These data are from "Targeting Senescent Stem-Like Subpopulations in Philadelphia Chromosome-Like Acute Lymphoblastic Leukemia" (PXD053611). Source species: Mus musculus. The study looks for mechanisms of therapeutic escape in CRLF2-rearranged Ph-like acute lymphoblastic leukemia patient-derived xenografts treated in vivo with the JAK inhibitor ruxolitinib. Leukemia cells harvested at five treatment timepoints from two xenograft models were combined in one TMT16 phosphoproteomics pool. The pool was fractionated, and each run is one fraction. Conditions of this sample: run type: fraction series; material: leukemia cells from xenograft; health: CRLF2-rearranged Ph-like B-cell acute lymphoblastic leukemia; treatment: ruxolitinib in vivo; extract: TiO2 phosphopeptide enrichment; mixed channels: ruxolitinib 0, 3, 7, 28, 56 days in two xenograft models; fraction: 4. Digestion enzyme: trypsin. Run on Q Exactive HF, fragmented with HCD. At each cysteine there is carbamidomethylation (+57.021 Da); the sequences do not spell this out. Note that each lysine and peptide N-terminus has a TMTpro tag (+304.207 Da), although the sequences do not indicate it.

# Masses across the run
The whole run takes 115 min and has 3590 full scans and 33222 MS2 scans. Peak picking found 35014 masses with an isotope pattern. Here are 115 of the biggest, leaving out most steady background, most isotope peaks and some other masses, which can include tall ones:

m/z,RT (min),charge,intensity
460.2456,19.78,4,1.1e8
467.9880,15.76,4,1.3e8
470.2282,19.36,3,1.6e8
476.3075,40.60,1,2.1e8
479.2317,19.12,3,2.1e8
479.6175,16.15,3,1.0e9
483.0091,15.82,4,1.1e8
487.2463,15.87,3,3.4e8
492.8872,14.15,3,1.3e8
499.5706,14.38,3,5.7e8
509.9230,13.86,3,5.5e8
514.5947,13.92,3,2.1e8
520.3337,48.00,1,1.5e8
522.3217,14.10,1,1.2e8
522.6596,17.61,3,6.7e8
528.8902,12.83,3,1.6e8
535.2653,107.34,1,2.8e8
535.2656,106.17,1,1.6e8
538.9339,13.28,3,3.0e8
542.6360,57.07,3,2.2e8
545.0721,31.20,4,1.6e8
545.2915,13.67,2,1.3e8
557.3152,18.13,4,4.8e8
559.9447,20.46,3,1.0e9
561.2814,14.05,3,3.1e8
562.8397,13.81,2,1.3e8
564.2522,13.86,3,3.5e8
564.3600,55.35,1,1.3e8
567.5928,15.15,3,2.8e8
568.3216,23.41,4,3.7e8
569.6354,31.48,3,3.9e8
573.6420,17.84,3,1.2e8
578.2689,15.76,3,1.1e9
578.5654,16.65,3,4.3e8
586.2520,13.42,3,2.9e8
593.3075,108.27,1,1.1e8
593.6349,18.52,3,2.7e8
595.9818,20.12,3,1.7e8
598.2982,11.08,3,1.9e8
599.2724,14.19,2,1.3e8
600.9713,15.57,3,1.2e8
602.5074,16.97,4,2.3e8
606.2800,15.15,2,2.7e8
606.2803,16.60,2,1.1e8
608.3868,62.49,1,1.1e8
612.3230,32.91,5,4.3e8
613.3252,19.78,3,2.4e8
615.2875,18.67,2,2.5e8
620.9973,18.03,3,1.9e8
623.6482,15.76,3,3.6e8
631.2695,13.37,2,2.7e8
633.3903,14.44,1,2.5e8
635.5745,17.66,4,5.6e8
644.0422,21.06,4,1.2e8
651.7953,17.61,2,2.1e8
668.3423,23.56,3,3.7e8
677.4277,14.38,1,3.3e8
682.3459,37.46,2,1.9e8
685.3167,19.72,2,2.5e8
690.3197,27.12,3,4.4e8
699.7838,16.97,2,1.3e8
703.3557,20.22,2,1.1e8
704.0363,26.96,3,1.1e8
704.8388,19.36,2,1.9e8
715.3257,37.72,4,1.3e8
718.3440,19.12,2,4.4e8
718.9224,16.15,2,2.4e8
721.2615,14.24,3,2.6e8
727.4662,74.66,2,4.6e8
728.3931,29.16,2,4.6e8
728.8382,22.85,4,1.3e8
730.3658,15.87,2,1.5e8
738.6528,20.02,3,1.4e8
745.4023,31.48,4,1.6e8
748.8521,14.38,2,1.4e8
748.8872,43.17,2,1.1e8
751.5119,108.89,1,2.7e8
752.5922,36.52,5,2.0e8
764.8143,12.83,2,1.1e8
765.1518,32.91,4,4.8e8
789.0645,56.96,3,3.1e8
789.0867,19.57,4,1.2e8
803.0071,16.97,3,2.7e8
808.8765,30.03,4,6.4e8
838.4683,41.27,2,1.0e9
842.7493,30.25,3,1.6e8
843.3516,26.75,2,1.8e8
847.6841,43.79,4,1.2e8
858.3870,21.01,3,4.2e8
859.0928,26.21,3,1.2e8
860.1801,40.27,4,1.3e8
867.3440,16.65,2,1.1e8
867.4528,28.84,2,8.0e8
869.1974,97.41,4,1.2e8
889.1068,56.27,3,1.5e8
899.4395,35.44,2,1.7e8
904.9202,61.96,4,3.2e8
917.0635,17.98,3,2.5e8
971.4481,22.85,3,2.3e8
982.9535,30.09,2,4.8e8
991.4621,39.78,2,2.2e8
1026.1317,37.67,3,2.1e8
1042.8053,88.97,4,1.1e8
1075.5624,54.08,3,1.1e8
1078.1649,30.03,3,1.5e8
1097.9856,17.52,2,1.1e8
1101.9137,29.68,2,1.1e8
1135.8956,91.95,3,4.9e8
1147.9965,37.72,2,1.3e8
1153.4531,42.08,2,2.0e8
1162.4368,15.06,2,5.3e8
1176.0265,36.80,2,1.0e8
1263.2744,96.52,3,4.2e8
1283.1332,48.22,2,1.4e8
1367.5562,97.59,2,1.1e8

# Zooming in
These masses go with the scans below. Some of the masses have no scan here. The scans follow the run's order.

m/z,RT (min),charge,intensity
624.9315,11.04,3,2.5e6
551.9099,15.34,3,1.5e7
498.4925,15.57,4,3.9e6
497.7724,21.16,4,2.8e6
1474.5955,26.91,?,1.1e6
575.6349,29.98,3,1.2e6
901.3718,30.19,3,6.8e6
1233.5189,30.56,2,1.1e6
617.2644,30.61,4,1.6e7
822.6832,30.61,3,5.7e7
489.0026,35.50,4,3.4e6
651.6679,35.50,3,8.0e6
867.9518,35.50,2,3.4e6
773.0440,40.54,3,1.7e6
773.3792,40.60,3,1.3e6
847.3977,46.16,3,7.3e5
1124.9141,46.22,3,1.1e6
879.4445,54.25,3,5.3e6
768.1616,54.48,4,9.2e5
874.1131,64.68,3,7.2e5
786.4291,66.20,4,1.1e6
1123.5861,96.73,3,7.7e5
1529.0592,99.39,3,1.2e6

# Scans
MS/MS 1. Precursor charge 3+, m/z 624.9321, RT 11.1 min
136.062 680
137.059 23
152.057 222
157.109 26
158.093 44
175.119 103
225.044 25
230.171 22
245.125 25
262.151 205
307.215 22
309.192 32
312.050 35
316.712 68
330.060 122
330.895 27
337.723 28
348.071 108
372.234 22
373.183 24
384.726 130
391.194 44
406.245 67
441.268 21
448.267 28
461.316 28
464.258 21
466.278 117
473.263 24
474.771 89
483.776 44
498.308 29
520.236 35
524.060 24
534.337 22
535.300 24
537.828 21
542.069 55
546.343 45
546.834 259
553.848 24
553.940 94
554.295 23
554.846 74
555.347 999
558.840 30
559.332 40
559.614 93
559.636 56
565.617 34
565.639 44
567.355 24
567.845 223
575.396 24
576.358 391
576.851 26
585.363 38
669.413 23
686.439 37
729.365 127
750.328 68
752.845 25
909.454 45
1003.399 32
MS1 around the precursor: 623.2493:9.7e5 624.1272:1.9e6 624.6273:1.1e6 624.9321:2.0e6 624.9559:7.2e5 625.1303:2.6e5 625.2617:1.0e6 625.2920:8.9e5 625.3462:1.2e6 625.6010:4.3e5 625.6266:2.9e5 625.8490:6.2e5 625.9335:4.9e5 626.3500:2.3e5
What each peak is:
175.119: y1 +R
262.151: y2 +S
391.194: y3 +E
520.236: y4 +E
750.328: y6 +TE
337.723: b3++ +GRR
157.109: y1-H2O
158.093: y1-NH3
245.125: y2-NH3
373.183: y3-H2O
372.234: b4-H3PO4++
Leading candidate: GRRS(ph)S(ph)DTEEESR - moderate, 70%; else GRRS(ph)SDT(ph)EEESR - very low, 20%

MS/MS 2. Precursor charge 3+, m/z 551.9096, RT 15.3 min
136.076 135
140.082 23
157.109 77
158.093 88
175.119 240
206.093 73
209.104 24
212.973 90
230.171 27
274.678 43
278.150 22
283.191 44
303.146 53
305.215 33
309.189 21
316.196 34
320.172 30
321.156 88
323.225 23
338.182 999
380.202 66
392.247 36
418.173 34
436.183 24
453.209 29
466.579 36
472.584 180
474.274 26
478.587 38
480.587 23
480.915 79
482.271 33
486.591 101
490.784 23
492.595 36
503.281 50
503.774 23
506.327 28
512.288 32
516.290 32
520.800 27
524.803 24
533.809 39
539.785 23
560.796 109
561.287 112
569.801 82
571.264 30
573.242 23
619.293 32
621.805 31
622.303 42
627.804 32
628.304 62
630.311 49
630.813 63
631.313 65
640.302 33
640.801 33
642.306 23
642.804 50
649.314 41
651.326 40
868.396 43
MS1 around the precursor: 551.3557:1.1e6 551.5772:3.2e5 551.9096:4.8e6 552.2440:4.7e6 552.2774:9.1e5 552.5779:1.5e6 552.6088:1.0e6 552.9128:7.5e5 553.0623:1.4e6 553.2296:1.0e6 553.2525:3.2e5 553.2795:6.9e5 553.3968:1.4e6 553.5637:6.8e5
What each peak is:
175.119: y1 +R
338.182: y2 +Y
453.209: y3 +D
392.247: b1 +S
274.678: b2++ +R
157.109: y1-H2O
158.093: y1-NH3
320.172: y2-H2O
321.156: y2-NH3
436.183: y3-NH3
309.189: b3-H3PO4++
136.076: Imm-Y
305.215: whole tag
Leading candidate: SRS(ph)YS(ph)RDYR - low, 45%; else SRS(ph)Y(ph)SRDYR - low, 40%; else SRSY(ph)S(ph)RDYR - very low, 10%

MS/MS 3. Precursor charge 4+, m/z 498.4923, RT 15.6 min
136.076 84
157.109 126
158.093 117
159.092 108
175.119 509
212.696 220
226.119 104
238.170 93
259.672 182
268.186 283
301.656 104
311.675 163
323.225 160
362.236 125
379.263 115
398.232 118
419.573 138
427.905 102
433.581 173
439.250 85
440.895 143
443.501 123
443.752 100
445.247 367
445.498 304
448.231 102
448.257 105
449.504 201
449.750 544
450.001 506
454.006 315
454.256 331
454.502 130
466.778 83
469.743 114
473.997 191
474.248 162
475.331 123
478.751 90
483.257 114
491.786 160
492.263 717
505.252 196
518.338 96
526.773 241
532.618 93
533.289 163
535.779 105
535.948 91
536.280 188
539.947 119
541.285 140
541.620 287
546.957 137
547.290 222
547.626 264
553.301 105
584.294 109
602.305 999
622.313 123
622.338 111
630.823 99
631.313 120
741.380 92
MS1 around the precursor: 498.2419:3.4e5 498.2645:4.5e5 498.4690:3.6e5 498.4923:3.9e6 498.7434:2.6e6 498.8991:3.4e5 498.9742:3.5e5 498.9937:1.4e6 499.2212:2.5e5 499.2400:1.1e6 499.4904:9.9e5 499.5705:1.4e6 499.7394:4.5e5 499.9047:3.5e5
What each peak is:
175.119: y1 +R
448.231: y3 +WS
505.252: y4 +G
602.305: y5 +P
301.656: y5++
492.263: y8++ +PQR
362.236: b1 +G
518.338: b2 +R
259.672: b2++
157.109: y1-H2O
158.093: y1-NH3
584.294: y5-H2O
741.380: y6-NH3
483.257: y8-H2O++
526.773: y9-H3PO4++
473.997: parent-H3PO4++++
159.092: Imm-W
474.248: parent-H3PO4++++ isotope
Leading candidate: GRS(ph)RS(ph)PQRPGWSR - very high, 99%

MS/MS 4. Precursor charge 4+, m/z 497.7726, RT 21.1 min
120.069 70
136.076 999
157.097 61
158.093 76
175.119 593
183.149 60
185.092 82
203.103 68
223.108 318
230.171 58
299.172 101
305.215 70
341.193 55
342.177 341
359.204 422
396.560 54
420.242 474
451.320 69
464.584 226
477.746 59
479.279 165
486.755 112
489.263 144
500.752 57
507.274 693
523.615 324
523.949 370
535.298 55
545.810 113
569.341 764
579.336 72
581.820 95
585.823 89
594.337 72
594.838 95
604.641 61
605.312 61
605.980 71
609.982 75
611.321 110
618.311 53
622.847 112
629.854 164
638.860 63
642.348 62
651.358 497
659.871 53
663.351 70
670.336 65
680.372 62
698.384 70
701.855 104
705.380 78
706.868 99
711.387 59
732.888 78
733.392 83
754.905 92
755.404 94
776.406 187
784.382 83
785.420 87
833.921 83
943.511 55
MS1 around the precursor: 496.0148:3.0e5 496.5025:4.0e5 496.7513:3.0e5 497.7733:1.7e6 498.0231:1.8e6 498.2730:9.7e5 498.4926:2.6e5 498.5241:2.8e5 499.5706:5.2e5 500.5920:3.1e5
What each peak is:
175.119: y1 +R
359.204: y3 +PS
569.341: y5 +PL
698.384: y6 +E
659.871: y12++
523.615: y14+++ +SY
420.242: b1 +D
507.274: b2 +S
670.336: b3 +Y
784.382: b5 +GG
158.093: y1-NH3
341.193: y3-H2O
342.177: y3-NH3
680.372: y6-H2O
545.810: y9-NH3++
594.337: y10-NH3++
622.847: y11-NH3++
651.358: y12-NH3++
732.888: y13-NH3++
776.406: y14-NH3++
489.263: b2-H2O
701.855: b10-NH3++
479.279: a2
642.348: a3
157.097: internal PS-CO
185.092: internal PS
136.076: Imm-Y
305.215: whole tag
523.949: y14+++ isotope
594.838: y10-NH3++ isotope
733.392: y13-NH3++ isotope
Leading candidate: DSYGGPPRREPLPSR - very high, 99%

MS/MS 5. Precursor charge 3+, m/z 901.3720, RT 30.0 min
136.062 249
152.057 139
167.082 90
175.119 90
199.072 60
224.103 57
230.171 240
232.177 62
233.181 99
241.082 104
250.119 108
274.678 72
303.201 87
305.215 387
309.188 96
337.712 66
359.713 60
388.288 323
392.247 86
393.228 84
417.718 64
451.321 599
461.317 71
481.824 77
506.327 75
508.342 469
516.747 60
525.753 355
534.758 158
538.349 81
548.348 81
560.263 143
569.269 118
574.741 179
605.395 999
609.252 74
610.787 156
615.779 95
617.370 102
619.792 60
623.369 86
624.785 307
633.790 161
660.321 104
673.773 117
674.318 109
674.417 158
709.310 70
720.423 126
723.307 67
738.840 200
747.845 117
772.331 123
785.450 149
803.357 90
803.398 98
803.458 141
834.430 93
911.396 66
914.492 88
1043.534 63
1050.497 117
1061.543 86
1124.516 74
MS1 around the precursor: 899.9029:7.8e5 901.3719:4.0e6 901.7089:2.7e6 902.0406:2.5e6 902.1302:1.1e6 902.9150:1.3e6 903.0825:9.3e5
What each peak is:
451.321: y1 +K
508.342: y2 +G
605.395: y3 +P
303.201: y3++
392.247: b1 +S
548.348: b2 +R
274.678: b2++
574.741: b7++
674.417: y4-H3PO4
337.712: y4-H3PO4++
803.458: y5-H3PO4
1061.543: y7-H3PO4
617.370: b3-H3PO4
309.188: b3-H3PO4++
359.713: b4-H3PO4++
1050.497: b7-H3PO4
525.753: b7-H3PO4++
609.252: b8-H3PO4++
673.773: b9-H3PO4++
723.307: b10-H3PO4++
305.215: whole tag
Leading candidate: SRS(ph)TCGDS(ph)EVEEES(ph)PGK - high, 95%

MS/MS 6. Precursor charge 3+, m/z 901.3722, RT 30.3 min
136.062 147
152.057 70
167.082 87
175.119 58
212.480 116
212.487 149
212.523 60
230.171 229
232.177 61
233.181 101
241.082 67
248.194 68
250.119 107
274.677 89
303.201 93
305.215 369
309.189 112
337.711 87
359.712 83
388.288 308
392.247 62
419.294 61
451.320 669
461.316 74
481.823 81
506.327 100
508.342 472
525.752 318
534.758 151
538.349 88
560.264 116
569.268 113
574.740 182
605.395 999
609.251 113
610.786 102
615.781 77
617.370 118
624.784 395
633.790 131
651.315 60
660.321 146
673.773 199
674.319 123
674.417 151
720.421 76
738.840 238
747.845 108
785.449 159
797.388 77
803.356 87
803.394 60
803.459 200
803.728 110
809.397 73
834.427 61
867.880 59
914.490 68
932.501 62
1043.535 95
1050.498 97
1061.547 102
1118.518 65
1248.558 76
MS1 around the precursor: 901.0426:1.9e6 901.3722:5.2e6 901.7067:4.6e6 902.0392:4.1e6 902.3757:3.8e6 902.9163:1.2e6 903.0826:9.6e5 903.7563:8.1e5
The same precursor as scan 5 and at about the same time. Shared peaks include that scan's b1, b2++, b7++, y1, y2, y3 and y3++.
What each peak is:
451.320: y1 +K
508.342: y2 +G
605.395: y3 +P
303.201: y3++
392.247: b1 +S
274.677: b2++ +R
574.740: b7++
674.417: y4-H3PO4
337.711: y4-H3PO4++
803.459: y5-H3PO4
932.501: y6-H3PO4
1061.547: y7-H3PO4
617.370: b3-H3PO4
309.189: b3-H3PO4++
359.712: b4-H3PO4++
1050.498: b7-H3PO4
525.752: b7-H3PO4++
609.251: b8-H3PO4++
673.773: b9-H3PO4++
305.215: whole tag
Leading candidate: SRS(ph)TCGDS(ph)EVEEES(ph)PGK - high, 95%

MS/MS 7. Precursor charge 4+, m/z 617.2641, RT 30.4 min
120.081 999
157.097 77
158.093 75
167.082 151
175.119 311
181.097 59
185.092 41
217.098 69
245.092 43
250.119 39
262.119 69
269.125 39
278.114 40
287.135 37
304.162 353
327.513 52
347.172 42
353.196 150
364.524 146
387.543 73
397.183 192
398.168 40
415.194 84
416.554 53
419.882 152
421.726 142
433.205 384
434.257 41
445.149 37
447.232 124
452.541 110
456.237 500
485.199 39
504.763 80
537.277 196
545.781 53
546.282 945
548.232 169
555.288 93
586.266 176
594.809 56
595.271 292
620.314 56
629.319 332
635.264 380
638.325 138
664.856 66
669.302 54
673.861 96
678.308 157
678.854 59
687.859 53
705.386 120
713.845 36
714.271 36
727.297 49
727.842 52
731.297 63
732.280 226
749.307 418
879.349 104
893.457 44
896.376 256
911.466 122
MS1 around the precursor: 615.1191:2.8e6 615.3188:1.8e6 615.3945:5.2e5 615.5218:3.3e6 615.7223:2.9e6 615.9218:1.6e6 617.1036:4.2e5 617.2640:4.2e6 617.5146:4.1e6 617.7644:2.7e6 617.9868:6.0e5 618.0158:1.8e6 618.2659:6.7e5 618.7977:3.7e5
What each peak is:
175.119: y1 +R
304.162: y2 +E
433.205: y3 +E
548.232: y4 +D
635.264: y5 +S
749.307: y6 +N
896.376: y7 +F
434.257: b1 +E
705.386: b3 +RD
353.196: b3++
421.726: b4++ +H
158.093: y1-NH3
287.135: y2-NH3
415.194: y3-H2O
731.297: y6-H2O
732.280: y6-NH3
879.349: y7-NH3
911.466: b5-H3PO4
456.237: b5-H3PO4++
504.763: b6-H3PO4++
595.271: b7-H3PO4++
727.297: b9-H2O++
157.097: internal PS-CO
167.082: internal PS-H2O
185.092: internal PS
262.119: internal FN
120.081: Imm-F
Leading candidate: ERDHS(ph)PT(ph)PSVFNSDEER - low, 55%; else ERDHS(ph)PTPS(ph)VFNSDEER - low, 40%

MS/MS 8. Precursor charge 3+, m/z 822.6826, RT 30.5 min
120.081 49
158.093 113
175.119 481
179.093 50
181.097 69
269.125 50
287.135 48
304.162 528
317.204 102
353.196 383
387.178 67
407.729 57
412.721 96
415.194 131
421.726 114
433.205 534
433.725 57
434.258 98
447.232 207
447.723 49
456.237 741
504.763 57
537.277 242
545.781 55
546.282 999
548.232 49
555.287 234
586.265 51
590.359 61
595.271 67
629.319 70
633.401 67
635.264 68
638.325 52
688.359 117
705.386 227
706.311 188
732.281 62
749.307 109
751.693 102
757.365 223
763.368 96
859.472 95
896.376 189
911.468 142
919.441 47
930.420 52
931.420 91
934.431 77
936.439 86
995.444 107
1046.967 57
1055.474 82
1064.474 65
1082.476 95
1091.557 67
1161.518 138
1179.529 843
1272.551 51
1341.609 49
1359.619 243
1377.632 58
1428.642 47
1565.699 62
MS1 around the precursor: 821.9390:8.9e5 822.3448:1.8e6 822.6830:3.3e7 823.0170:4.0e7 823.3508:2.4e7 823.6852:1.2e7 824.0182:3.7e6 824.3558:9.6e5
What each peak is:
175.119: y1 +R
304.162: y2 +E
433.205: y3 +E
548.232: y4 +D
635.264: y5 +S
749.307: y6 +N
896.376: y7 +F
995.444: y8 +V
1082.476: y9 +S
1179.529: y10 +P
434.258: b1 +E
590.359: b2 +R
705.386: b3 +D
353.196: b3++
421.726: b4++ +H
158.093: y1-NH3
287.135: y2-NH3
415.194: y3-H2O
732.281: y6-NH3
1064.474: y9-H2O
1161.518: y10-H2O
1359.619: y12-H3PO4
688.359: b3-NH3
412.721: b4-H2O++
911.468: b5-H3PO4
456.237: b5-H3PO4++
504.763: b6-H3PO4++
595.271: b7-H3PO4++
120.081: Imm-F
Leading candidate: ERDHS(ph)PT(ph)PSVFNSDEER - very high, 98%

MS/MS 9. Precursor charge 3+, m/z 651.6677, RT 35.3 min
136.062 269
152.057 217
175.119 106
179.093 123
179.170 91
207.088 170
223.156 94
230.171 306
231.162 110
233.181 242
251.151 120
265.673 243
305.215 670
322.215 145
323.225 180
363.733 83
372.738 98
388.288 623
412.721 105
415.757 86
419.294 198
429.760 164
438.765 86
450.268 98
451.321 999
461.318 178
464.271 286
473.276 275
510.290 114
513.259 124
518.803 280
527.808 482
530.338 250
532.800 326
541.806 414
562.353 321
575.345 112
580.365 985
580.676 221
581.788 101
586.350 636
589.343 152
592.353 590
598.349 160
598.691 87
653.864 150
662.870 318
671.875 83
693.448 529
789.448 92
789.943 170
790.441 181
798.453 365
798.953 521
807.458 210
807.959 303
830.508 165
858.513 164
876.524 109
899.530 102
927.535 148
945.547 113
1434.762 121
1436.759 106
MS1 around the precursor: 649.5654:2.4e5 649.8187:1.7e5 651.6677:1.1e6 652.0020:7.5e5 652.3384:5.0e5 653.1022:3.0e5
What each peak is:
451.321: y1 +K
580.365: y2 +E
693.448: y3 +L
830.508: y4 +H
415.757: y4++
461.318: b1 +R
231.162: b1++
562.353: y2-H2O
899.530: y5-H3PO4
450.268: y5-H3PO4++
530.338: b2-H3PO4
265.673: b2-H3PO4++
322.215: b3-H3PO4++
372.738: b4-H3PO4++
412.721: b4-H2O++
858.513: b5-H3PO4
429.760: b5-H3PO4++
513.259: b6-H3PO4++
581.788: b7-H3PO4++
305.215: whole tag
Leading candidate: RS(ph)LTNS(ph)HLEK - very high, 99%

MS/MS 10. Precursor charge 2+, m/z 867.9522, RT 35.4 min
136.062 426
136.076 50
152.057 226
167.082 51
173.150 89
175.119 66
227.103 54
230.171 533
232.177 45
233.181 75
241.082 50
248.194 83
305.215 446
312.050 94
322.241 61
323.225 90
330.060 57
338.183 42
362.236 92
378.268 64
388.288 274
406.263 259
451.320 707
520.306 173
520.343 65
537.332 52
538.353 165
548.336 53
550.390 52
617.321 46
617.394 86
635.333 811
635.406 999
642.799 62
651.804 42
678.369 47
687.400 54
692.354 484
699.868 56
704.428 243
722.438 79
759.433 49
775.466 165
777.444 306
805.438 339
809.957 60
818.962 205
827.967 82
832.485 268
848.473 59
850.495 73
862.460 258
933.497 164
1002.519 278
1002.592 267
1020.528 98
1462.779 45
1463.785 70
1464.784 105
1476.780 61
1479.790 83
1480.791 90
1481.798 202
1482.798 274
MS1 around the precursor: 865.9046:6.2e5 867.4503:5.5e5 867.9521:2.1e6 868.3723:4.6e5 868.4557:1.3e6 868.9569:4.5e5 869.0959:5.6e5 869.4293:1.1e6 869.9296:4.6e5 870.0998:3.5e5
What each peak is:
451.320: y1 +K
538.353: y2 +S
635.406: y3 +P
406.263: b1 +T
520.306: b2 +N
635.333: b3 +D
692.354: b4 +G
805.438: b5 +I
862.460: b6 +G
933.497: b7 +A
520.343: y2-H2O
617.394: y3-H2O
704.428: y4-H3PO4
775.466: y5-H3PO4
832.485: y6-H3PO4
1002.592: y8-H3PO4
617.321: b3-H2O
1002.519: b8-H3PO4
378.268: a1
777.444: a5
818.962: parent-H3PO4++
305.215: whole tag
Leading candidate: TNDGIGAS(ph)PSK - very high, 98%

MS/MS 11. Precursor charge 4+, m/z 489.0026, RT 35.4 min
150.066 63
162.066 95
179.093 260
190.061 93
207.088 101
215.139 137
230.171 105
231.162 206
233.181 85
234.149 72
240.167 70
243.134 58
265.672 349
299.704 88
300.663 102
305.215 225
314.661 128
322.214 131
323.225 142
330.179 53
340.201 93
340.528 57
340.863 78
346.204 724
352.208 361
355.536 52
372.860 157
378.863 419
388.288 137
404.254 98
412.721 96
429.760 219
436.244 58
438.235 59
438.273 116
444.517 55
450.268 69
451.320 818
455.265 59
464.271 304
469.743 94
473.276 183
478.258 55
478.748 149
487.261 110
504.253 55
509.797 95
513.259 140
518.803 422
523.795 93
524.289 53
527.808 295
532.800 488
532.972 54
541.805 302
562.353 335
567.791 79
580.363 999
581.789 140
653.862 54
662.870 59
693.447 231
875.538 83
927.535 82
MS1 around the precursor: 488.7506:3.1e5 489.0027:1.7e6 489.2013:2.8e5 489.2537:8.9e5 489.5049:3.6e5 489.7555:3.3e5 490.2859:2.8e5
Same neutral mass as scan 9, in a different charge state and at about the same time. The peaks in common include scan 9's b1++, y1, y2 and y3.
What each peak is:
451.320: y1 +K
580.363: y2 +E
693.447: y3 +L
231.162: b1++ +R
314.661: b2++ +S(ph)
478.748: b5++ +LTN
562.353: y2-H2O
450.268: y5-H3PO4++
265.672: b2-H3PO4++
322.214: b3-H3PO4++
412.721: b4-H2O++
429.760: b5-H3PO4++
469.743: b5-H2O++
513.259: b6-H3PO4++
581.789: b7-H3PO4++
305.215: whole tag
Leading candidate: RS(ph)LTNS(ph)HLEK - high, 85%; else RS(ph)LT(ph)NSHLEK - very low, 10%

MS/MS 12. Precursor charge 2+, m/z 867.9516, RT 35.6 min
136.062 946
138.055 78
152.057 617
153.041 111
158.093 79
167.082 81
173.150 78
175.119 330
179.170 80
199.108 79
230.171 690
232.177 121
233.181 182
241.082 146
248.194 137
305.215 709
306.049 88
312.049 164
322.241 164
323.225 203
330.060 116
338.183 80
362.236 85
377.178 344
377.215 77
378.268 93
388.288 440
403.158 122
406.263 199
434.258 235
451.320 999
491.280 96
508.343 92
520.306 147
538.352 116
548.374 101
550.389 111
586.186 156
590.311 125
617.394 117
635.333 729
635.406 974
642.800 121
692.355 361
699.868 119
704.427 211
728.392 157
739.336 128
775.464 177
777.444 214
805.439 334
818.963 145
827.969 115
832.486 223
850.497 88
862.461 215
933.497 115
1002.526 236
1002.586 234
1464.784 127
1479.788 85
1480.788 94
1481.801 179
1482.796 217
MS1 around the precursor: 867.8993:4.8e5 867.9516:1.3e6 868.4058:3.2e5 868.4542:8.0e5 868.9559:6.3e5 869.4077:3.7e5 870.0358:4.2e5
Same precursor as scan 10 and at about the same time. Recurring here: that scan's b3, b4, b5, b6, b7, y1, y2 and y3.
What each peak is:
451.320: y1 +K
538.352: y2 +S
635.406: y3 +P
406.263: b1 +T
520.306: b2 +N
635.333: b3 +D
692.355: b4 +G
805.439: b5 +I
862.461: b6 +G
933.497: b7 +A
617.394: y3-H2O
704.427: y4-H3PO4
775.464: y5-H3PO4
832.486: y6-H3PO4
1002.586: y8-H3PO4
1002.526: b8-H3PO4
378.268: a1
777.444: a5
818.963: parent-H3PO4++
305.215: whole tag
Leading candidate: TNDGIGAS(ph)PSK - very high, 99%

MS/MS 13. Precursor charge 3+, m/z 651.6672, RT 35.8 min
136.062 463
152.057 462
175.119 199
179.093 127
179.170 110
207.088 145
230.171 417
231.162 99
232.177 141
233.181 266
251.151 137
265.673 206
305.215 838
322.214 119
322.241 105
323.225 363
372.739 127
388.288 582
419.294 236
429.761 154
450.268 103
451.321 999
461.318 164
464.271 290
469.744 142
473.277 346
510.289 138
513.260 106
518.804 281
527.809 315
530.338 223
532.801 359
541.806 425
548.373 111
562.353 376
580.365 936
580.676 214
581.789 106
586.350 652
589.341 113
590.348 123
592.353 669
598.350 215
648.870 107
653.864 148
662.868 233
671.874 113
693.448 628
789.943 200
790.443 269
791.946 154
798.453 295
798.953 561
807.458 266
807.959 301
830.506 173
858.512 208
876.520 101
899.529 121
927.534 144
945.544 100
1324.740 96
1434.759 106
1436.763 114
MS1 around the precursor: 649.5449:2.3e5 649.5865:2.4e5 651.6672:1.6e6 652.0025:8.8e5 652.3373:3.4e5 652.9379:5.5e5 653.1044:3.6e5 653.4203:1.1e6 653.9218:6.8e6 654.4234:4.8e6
Same precursor as scan 9 and at about the same time. Recurring here: that scan's b1, b1++, y1, y2, y3 and y4.
What each peak is:
451.321: y1 +K
580.365: y2 +E
693.448: y3 +L
830.506: y4 +H
461.318: b1 +R
231.162: b1++
562.353: y2-H2O
899.529: y5-H3PO4
450.268: y5-H3PO4++
530.338: b2-H3PO4
265.673: b2-H3PO4++
322.214: b3-H3PO4++
372.739: b4-H3PO4++
858.512: b5-H3PO4
429.761: b5-H3PO4++
469.744: b5-H2O++
513.260: b6-H3PO4++
581.789: b7-H3PO4++
305.215: whole tag
Leading candidate: RS(ph)LTNS(ph)HLEK - very high, 99%

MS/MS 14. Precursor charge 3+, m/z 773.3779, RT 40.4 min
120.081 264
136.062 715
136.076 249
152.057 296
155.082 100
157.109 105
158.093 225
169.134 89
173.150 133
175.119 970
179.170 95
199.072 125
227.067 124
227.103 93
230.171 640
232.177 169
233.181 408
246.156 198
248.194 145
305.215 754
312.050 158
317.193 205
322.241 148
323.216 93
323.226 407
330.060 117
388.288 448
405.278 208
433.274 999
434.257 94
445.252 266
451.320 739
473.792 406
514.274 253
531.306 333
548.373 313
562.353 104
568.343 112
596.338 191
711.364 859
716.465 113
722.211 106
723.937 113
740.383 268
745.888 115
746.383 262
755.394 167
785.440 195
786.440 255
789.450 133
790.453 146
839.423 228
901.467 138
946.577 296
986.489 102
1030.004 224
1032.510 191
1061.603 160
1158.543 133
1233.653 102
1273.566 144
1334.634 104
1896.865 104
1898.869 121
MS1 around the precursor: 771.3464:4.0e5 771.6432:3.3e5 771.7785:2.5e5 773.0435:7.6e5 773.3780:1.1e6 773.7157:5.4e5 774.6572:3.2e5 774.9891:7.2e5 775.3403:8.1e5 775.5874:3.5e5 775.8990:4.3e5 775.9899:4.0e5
What each peak is:
175.119: y1 +R
246.156: y2 +A
317.193: y3 +A
445.252: y4 +Q
433.274: b1 +Q
596.338: b2 +Y
711.364: b3 +D
839.423: b4 +Q
986.489: b5 +F
1158.543: b7 +GD
1273.566: b8 +D
157.109: y1-H2O
158.093: y1-NH3
514.274: y5-H3PO4
946.577: y6-H3PO4
473.792: y6-H3PO4++
1061.603: y7-H3PO4
531.306: y7-H3PO4++
1233.653: y9-H3PO4
405.278: a1
568.343: a2
740.383: parent-H3PO4+++
120.081: Imm-F
136.076: Imm-Y
305.215: whole tag
Leading candidate: QYDQFGDDKS(ph)QAAR isolated at M+1 - very high, 99%

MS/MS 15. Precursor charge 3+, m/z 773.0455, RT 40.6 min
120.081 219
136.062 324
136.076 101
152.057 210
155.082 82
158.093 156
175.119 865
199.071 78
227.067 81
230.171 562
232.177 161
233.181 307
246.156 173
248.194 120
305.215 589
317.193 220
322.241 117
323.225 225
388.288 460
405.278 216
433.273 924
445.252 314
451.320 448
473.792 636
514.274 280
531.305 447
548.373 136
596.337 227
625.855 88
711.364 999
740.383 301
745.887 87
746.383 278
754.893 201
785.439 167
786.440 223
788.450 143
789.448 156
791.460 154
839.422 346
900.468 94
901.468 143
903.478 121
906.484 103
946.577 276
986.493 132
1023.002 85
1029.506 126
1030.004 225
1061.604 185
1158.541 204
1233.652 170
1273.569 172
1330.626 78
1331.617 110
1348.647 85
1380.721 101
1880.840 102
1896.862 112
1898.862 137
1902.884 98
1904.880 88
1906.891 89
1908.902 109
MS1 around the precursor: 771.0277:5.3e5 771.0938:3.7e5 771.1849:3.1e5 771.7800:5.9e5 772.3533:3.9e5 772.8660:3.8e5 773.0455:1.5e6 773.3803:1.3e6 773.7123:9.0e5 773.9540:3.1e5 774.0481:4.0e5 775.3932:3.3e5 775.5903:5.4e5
What each peak is:
175.119: y1 +R
246.156: y2 +A
317.193: y3 +A
445.252: y4 +Q
1331.617: y9
433.273: b1 +Q
596.337: b2 +Y
711.364: b3 +D
839.422: b4 +Q
986.493: b5 +F
1158.541: b7 +GD
1273.569: b8 +D
158.093: y1-NH3
514.274: y5-H3PO4
946.577: y6-H3PO4
473.792: y6-H3PO4++
1061.604: y7-H3PO4
531.305: y7-H3PO4++
1233.652: y9-H3PO4
1380.721: y10-H3PO4
754.893: y11-H3PO4++
405.278: a1
740.383: parent-H3PO4+++
120.081: Imm-F
136.076: Imm-Y
305.215: whole tag
Leading candidate: QYDQFGDDKS(ph)QAAR - very high, 99%

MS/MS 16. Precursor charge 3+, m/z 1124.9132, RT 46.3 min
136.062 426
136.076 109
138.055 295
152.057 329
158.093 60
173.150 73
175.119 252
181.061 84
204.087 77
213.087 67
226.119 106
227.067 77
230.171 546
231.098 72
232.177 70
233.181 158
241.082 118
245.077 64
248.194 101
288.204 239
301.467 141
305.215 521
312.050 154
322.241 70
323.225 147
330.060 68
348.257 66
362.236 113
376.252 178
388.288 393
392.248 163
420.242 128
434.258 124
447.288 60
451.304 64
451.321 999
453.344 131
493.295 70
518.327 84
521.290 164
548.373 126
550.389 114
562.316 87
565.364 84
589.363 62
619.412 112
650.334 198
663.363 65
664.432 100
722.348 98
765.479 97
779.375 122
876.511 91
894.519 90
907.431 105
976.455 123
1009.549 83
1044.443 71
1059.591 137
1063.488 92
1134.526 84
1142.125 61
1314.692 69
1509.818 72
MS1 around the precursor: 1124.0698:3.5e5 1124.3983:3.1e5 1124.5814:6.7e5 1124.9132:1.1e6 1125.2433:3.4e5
What each peak is:
451.321: y1 +K
550.389: y2 +V
664.432: y3 +N
765.479: y4 +T
894.519: y5 +E
1009.549: y6 +D
392.248: b1 +S
521.290: b2 +E
650.334: b3 +E
779.375: b4 +E
907.431: b5 +Q
876.511: y5-H2O
976.455: b6-H3PO4
1063.488: b7-H3PO4
1134.526: b8-H3PO4
493.295: a2
305.215: whole tag
Leading candidate: SEEEQS(ph)SAS(ph)VKKDETNVK isolated at M+1 - moderate, 70%; else SEEEQSS(ph)AS(ph)VKKDETNVK isolated at M+1 - very low, 25%

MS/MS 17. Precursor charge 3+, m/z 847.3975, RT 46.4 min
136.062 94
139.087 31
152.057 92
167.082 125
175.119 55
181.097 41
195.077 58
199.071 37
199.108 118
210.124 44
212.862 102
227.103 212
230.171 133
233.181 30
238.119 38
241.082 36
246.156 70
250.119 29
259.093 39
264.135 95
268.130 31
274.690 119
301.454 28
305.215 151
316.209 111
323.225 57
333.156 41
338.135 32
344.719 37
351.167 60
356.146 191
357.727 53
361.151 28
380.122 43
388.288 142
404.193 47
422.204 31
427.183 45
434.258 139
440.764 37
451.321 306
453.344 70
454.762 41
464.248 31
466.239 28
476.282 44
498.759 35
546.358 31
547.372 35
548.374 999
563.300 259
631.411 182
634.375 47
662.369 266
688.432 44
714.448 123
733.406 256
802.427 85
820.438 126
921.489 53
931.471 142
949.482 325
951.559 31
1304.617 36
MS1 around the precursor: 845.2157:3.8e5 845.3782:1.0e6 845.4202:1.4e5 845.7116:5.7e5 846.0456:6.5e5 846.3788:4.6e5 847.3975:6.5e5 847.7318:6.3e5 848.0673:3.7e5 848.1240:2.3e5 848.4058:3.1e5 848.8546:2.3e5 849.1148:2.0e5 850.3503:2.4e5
What each peak is:
451.321: y1 +K
548.374: y2 +P
274.690: y2++
464.248: y5++ +PTT(ph)
434.258: b1 +E
563.300: b2 +E
662.369: b3 +V
733.406: b4 +A
820.438: b5 +S
949.482: b6 +E
1304.617: b9 +PEE
631.411: y3-H3PO4
316.209: y3-H3PO4++
498.759: y6-H3PO4++
802.427: b5-H2O
931.471: b6-H2O
634.375: a3
921.489: a6
181.097: internal PT-H2O
199.108: internal PT
227.103: internal EP
241.082: internal EE-H2O
259.093: internal EE
338.135: internal EPE-H2O
356.146: internal EPE
380.122: internal PTT(ph)
427.183: internal PEEA
305.215: whole tag
Leading candidate: EEVASEPEEAAS(ph)PTT(ph)PK - very high, 98%

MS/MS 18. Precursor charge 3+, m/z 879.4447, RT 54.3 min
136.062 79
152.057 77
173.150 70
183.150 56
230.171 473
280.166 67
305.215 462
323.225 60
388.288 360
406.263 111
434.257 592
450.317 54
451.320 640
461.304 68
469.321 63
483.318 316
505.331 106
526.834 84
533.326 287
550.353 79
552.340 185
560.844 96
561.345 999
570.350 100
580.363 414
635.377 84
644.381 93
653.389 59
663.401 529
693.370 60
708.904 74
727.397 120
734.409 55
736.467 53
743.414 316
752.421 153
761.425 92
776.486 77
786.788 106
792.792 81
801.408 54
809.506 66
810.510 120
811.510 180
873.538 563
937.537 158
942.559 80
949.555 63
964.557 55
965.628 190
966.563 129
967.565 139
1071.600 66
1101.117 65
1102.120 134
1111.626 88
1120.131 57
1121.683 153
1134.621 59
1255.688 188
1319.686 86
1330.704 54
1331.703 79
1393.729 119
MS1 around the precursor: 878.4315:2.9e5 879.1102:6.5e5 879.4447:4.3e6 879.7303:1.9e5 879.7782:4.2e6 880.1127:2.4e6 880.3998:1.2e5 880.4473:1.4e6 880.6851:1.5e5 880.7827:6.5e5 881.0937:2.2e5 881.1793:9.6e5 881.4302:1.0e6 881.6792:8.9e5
What each peak is:
451.320: y1 +K
580.363: y2 +E
727.397: y3 +M(ox)
937.537: y5 +PL
434.257: b1 +E
533.326: b2 +V
965.628: b3 +K
483.318: b3++
526.834: b4++ +S
663.401: y3-CH4SO
776.486: y4-CH4SO
873.538: y5-CH4SO
1319.686: y9-H3PO4
1121.683: b5-H3PO4
561.345: b5-H3PO4++
653.389: b7-H3PO4++
693.370: b7-H2O++
801.408: b9-H3PO4++
406.263: a1
505.331: a2
305.215: whole tag
Leading candidate: EVKSS(ph)PSES(ph)PLM(ox)EK - moderate, 70%; else EVKSS(ph)PS(ph)ESPLM(ox)EK - very low, 25%

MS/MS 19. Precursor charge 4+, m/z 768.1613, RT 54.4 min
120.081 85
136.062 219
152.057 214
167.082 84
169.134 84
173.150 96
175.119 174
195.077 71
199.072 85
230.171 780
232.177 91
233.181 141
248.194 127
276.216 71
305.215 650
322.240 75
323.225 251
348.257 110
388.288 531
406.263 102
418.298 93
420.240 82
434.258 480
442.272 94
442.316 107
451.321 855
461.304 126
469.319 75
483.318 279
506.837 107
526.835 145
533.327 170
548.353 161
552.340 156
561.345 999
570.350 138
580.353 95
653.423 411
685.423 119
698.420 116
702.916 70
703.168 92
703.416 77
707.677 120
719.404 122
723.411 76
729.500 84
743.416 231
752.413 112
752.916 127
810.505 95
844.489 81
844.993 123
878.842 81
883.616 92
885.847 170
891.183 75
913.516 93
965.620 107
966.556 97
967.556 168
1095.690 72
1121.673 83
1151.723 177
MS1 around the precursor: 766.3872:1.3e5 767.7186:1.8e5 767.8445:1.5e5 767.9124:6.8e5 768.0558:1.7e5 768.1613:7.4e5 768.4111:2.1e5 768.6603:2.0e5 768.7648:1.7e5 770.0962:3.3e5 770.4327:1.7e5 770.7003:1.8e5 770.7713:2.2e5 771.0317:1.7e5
What each peak is:
451.321: y1 +K
883.616: y2 +K
442.316: y2++
506.837: y3++ +E
580.353: y4++ +M(ox)
685.423: y6++ +PL
434.258: b1 +E
533.327: b2 +V
965.620: b3 +K
483.318: b3++
526.835: b4++ +S
548.353: y4-CH4SO++
653.423: y6-CH4SO++
1121.673: b5-H3PO4
561.345: b5-H3PO4++
406.263: a1
743.416: parent-H3PO4++++
305.215: whole tag
Leading candidate: EVKSS(ph)PSES(ph)PLM(ox)EKK isolated at M+1 - moderate, 70%; else EVKSS(ph)PS(ph)ESPLM(ox)EKK isolated at M+1 - very low, 15%; else EVKSSPS(ph)ES(ph)PLM(ox)EKK isolated at M+1 - very low, 10%

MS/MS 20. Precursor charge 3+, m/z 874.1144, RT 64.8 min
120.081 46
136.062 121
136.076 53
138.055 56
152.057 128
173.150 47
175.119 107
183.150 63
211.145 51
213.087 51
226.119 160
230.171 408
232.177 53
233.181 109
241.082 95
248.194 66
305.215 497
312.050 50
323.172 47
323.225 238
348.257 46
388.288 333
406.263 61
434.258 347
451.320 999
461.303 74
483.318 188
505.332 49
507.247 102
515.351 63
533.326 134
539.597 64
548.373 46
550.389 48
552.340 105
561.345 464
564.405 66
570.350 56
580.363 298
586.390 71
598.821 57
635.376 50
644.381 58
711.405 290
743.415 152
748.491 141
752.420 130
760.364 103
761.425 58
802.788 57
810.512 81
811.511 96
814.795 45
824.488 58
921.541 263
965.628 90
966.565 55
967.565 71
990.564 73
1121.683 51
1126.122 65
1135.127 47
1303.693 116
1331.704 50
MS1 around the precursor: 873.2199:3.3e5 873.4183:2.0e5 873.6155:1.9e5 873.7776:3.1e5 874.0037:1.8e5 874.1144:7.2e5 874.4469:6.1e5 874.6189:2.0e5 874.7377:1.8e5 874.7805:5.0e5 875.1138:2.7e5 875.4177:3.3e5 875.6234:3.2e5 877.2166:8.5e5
What each peak is:
451.320: y1 +K
580.363: y2 +E
711.405: y3 +M
824.488: y4 +L
921.541: y5 +P
434.258: b1 +E
533.326: b2 +V
965.628: b3 +K
483.318: b3++
990.564: y6-H3PO4
1303.693: y9-H3PO4
1121.683: b5-H3PO4
561.345: b5-H3PO4++
406.263: a1
505.332: a2
183.150: internal PL-CO
211.145: internal PL
305.215: whole tag
Leading candidate: EVKSS(ph)PSES(ph)PLMEK - high, 85%; else EVKSS(ph)PS(ph)ESPLMEK - very low, 5%; else EVKS(ph)SPSES(ph)PLMEK - very low, 5%

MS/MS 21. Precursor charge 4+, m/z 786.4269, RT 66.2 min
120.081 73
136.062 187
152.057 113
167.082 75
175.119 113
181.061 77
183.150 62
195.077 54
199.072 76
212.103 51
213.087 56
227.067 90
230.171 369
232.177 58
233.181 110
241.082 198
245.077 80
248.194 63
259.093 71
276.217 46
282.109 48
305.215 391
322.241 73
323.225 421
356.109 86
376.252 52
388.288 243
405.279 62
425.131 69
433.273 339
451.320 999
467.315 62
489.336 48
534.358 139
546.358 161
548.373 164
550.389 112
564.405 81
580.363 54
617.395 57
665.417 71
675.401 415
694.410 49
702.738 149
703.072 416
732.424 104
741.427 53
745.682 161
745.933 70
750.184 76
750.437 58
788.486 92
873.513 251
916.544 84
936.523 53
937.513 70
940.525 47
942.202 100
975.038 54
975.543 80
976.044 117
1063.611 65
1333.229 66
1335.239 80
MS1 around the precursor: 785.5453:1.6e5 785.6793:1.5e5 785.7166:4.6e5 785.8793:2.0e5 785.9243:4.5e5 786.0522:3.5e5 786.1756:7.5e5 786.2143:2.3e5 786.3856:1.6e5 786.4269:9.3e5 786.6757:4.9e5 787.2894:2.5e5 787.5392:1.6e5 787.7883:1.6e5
What each peak is:
451.320: y1 +K
937.513: y5
433.273: b1 +Q
546.358: b2 +I
675.401: b3 +E
788.486: b4 +I
916.544: b5 +Q
1063.611: b6 +F
534.358: y2-CH4SO
873.513: y5-CH4SO
405.279: a1
120.081: Imm-F
305.215: whole tag
Leading candidate: QIEIQFAQGDRKT(ph)PNQM(ox)K isolated at M+2 - high, 85%

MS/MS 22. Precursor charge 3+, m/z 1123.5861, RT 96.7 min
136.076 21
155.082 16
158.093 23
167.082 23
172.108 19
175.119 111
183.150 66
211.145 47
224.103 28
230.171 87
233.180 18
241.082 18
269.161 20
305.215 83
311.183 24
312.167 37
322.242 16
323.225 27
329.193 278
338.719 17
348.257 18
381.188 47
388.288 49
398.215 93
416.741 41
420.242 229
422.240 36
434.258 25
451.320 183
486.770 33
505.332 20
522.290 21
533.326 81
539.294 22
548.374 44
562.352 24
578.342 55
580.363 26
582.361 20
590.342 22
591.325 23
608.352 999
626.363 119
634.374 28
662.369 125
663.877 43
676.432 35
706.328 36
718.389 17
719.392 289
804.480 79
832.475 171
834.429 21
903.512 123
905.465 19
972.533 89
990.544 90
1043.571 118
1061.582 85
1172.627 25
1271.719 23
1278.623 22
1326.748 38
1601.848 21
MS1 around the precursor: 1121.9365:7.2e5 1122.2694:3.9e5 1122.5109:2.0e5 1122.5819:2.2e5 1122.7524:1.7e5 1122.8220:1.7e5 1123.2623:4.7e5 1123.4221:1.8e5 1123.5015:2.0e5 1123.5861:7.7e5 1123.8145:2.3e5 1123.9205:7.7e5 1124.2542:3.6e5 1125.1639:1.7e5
What each peak is:
175.119: y1 +R
329.193: y3 +PG
706.328: y6 +PLS(ph)
420.242: b1 +D
533.326: b2 +L
662.369: b3 +E
719.392: b4 +G
832.475: b5 +L
903.512: b6 +A
990.544: b7 +S
1061.582: b8 +A
1271.719: b10 +PI
158.093: y1-NH3
311.183: y3-H2O
312.167: y3-NH3
398.215: y4-H3PO4
608.352: y6-H3PO4
1326.748: y11-H3PO4
663.877: y11-H3PO4++
972.533: b7-H2O
1043.571: b8-H2O
505.332: a2
634.374: a3
804.480: a5
155.082: internal PG
183.150: internal PI-CO
211.145: internal PI
305.215: whole tag
Leading candidate: DLEGLASAPIITGSQADGGKGDPLS(ph)PGR isolated at M+1 - very high, 99%

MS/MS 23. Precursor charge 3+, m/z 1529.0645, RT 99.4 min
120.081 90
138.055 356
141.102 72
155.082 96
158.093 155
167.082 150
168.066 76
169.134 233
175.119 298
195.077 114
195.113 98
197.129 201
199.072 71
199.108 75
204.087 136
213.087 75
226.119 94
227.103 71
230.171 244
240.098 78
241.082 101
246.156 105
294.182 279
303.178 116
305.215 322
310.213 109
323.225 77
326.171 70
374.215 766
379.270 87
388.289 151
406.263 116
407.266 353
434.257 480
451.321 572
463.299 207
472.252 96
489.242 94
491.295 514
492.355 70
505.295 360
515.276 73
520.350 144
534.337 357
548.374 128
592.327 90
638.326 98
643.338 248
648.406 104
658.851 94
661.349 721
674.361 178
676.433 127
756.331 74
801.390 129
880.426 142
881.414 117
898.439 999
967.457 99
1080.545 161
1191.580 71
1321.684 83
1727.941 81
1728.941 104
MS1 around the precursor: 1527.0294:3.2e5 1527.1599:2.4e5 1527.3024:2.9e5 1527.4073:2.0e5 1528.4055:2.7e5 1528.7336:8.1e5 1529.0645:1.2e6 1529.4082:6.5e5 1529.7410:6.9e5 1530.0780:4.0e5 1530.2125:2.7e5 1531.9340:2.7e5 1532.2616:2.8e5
What each peak is:
175.119: y1 +R
246.156: y2 +A
303.178: y3 +G
374.215: y4 +A
489.242: y5 +D
801.390: y8 +PNT
898.439: y9 +P
434.257: b1 +E
505.295: b2 +A
592.327: b3 +S
158.093: y1-NH3
880.426: y9-H2O
881.414: y9-NH3
967.457: y10-H3PO4
1080.545: y11-H3PO4
1321.684: y13-H3PO4
1727.941: y17-H3PO4
661.349: b4-H3PO4
406.263: a1
155.082: internal GP
169.134: internal PV-CO
195.113: internal PP
197.129: internal PV
199.108: internal PT
226.119: internal GPA
227.103: internal EP
294.182: internal PPV
310.213: internal PVL
326.171: internal EPV
407.266: internal PPVL
520.350: internal PPVLI
648.406: internal PPVLIQ
674.361: internal PPTHIQ
305.215: whole tag
1728.941: y17-H3PO4 isotope
Leading candidate: EASS(ph)PPTHIQLQEEM(ox)EPVEGPAPPVLIQLS(ph)PPNTDAGAR isolated at M+2 - high, 90%

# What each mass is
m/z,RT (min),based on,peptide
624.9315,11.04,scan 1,GRRS(ph)S(ph)DTEEESR (site uncertain)
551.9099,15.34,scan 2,SRS(ph)YS(ph)RDYR (site uncertain)
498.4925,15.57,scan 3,GRS(ph)RS(ph)PQRPGWSR
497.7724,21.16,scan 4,DSYGGPPRREPLPSR
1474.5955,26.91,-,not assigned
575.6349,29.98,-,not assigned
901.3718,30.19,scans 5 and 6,SRS(ph)TCGDS(ph)EVEEES(ph)PGK
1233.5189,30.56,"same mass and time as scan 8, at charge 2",ERDHS(ph)PT(ph)PSVFNSDEER
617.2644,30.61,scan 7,ERDHS(ph)PT(ph)PSVFNSDEER (site uncertain)
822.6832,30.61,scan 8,ERDHS(ph)PT(ph)PSVFNSDEER
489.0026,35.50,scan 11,RS(ph)LTNS(ph)HLEK (site uncertain)
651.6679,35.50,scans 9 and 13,RS(ph)LTNS(ph)HLEK
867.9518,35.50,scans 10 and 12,TNDGIGAS(ph)PSK
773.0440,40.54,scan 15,QYDQFGDDKS(ph)QAAR
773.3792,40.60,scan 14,QYDQFGDDKS(ph)QAAR isolated at M+1
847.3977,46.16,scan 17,EEVASEPEEAAS(ph)PTT(ph)PK
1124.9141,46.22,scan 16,SEEEQS(ph)SAS(ph)VKKDETNVK isolated at M+1 (site uncertain)
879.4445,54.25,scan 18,EVKSS(ph)PSES(ph)PLM(ox)EK (site uncertain)
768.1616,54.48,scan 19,EVKSS(ph)PSES(ph)PLM(ox)EKK isolated at M+1 (site uncertain)
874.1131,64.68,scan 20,EVKSS(ph)PSES(ph)PLMEK (site uncertain)
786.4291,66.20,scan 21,QIEIQFAQGDRKT(ph)PNQM(ox)K isolated at M+2
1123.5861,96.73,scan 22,DLEGLASAPIITGSQADGGKGDPLS(ph)PGR isolated at M+1
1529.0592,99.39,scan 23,EASS(ph)PPTHIQLQEEM(ox)EPVEGPAPPVLIQLS(ph)PPNTDAGAR isolated at M+2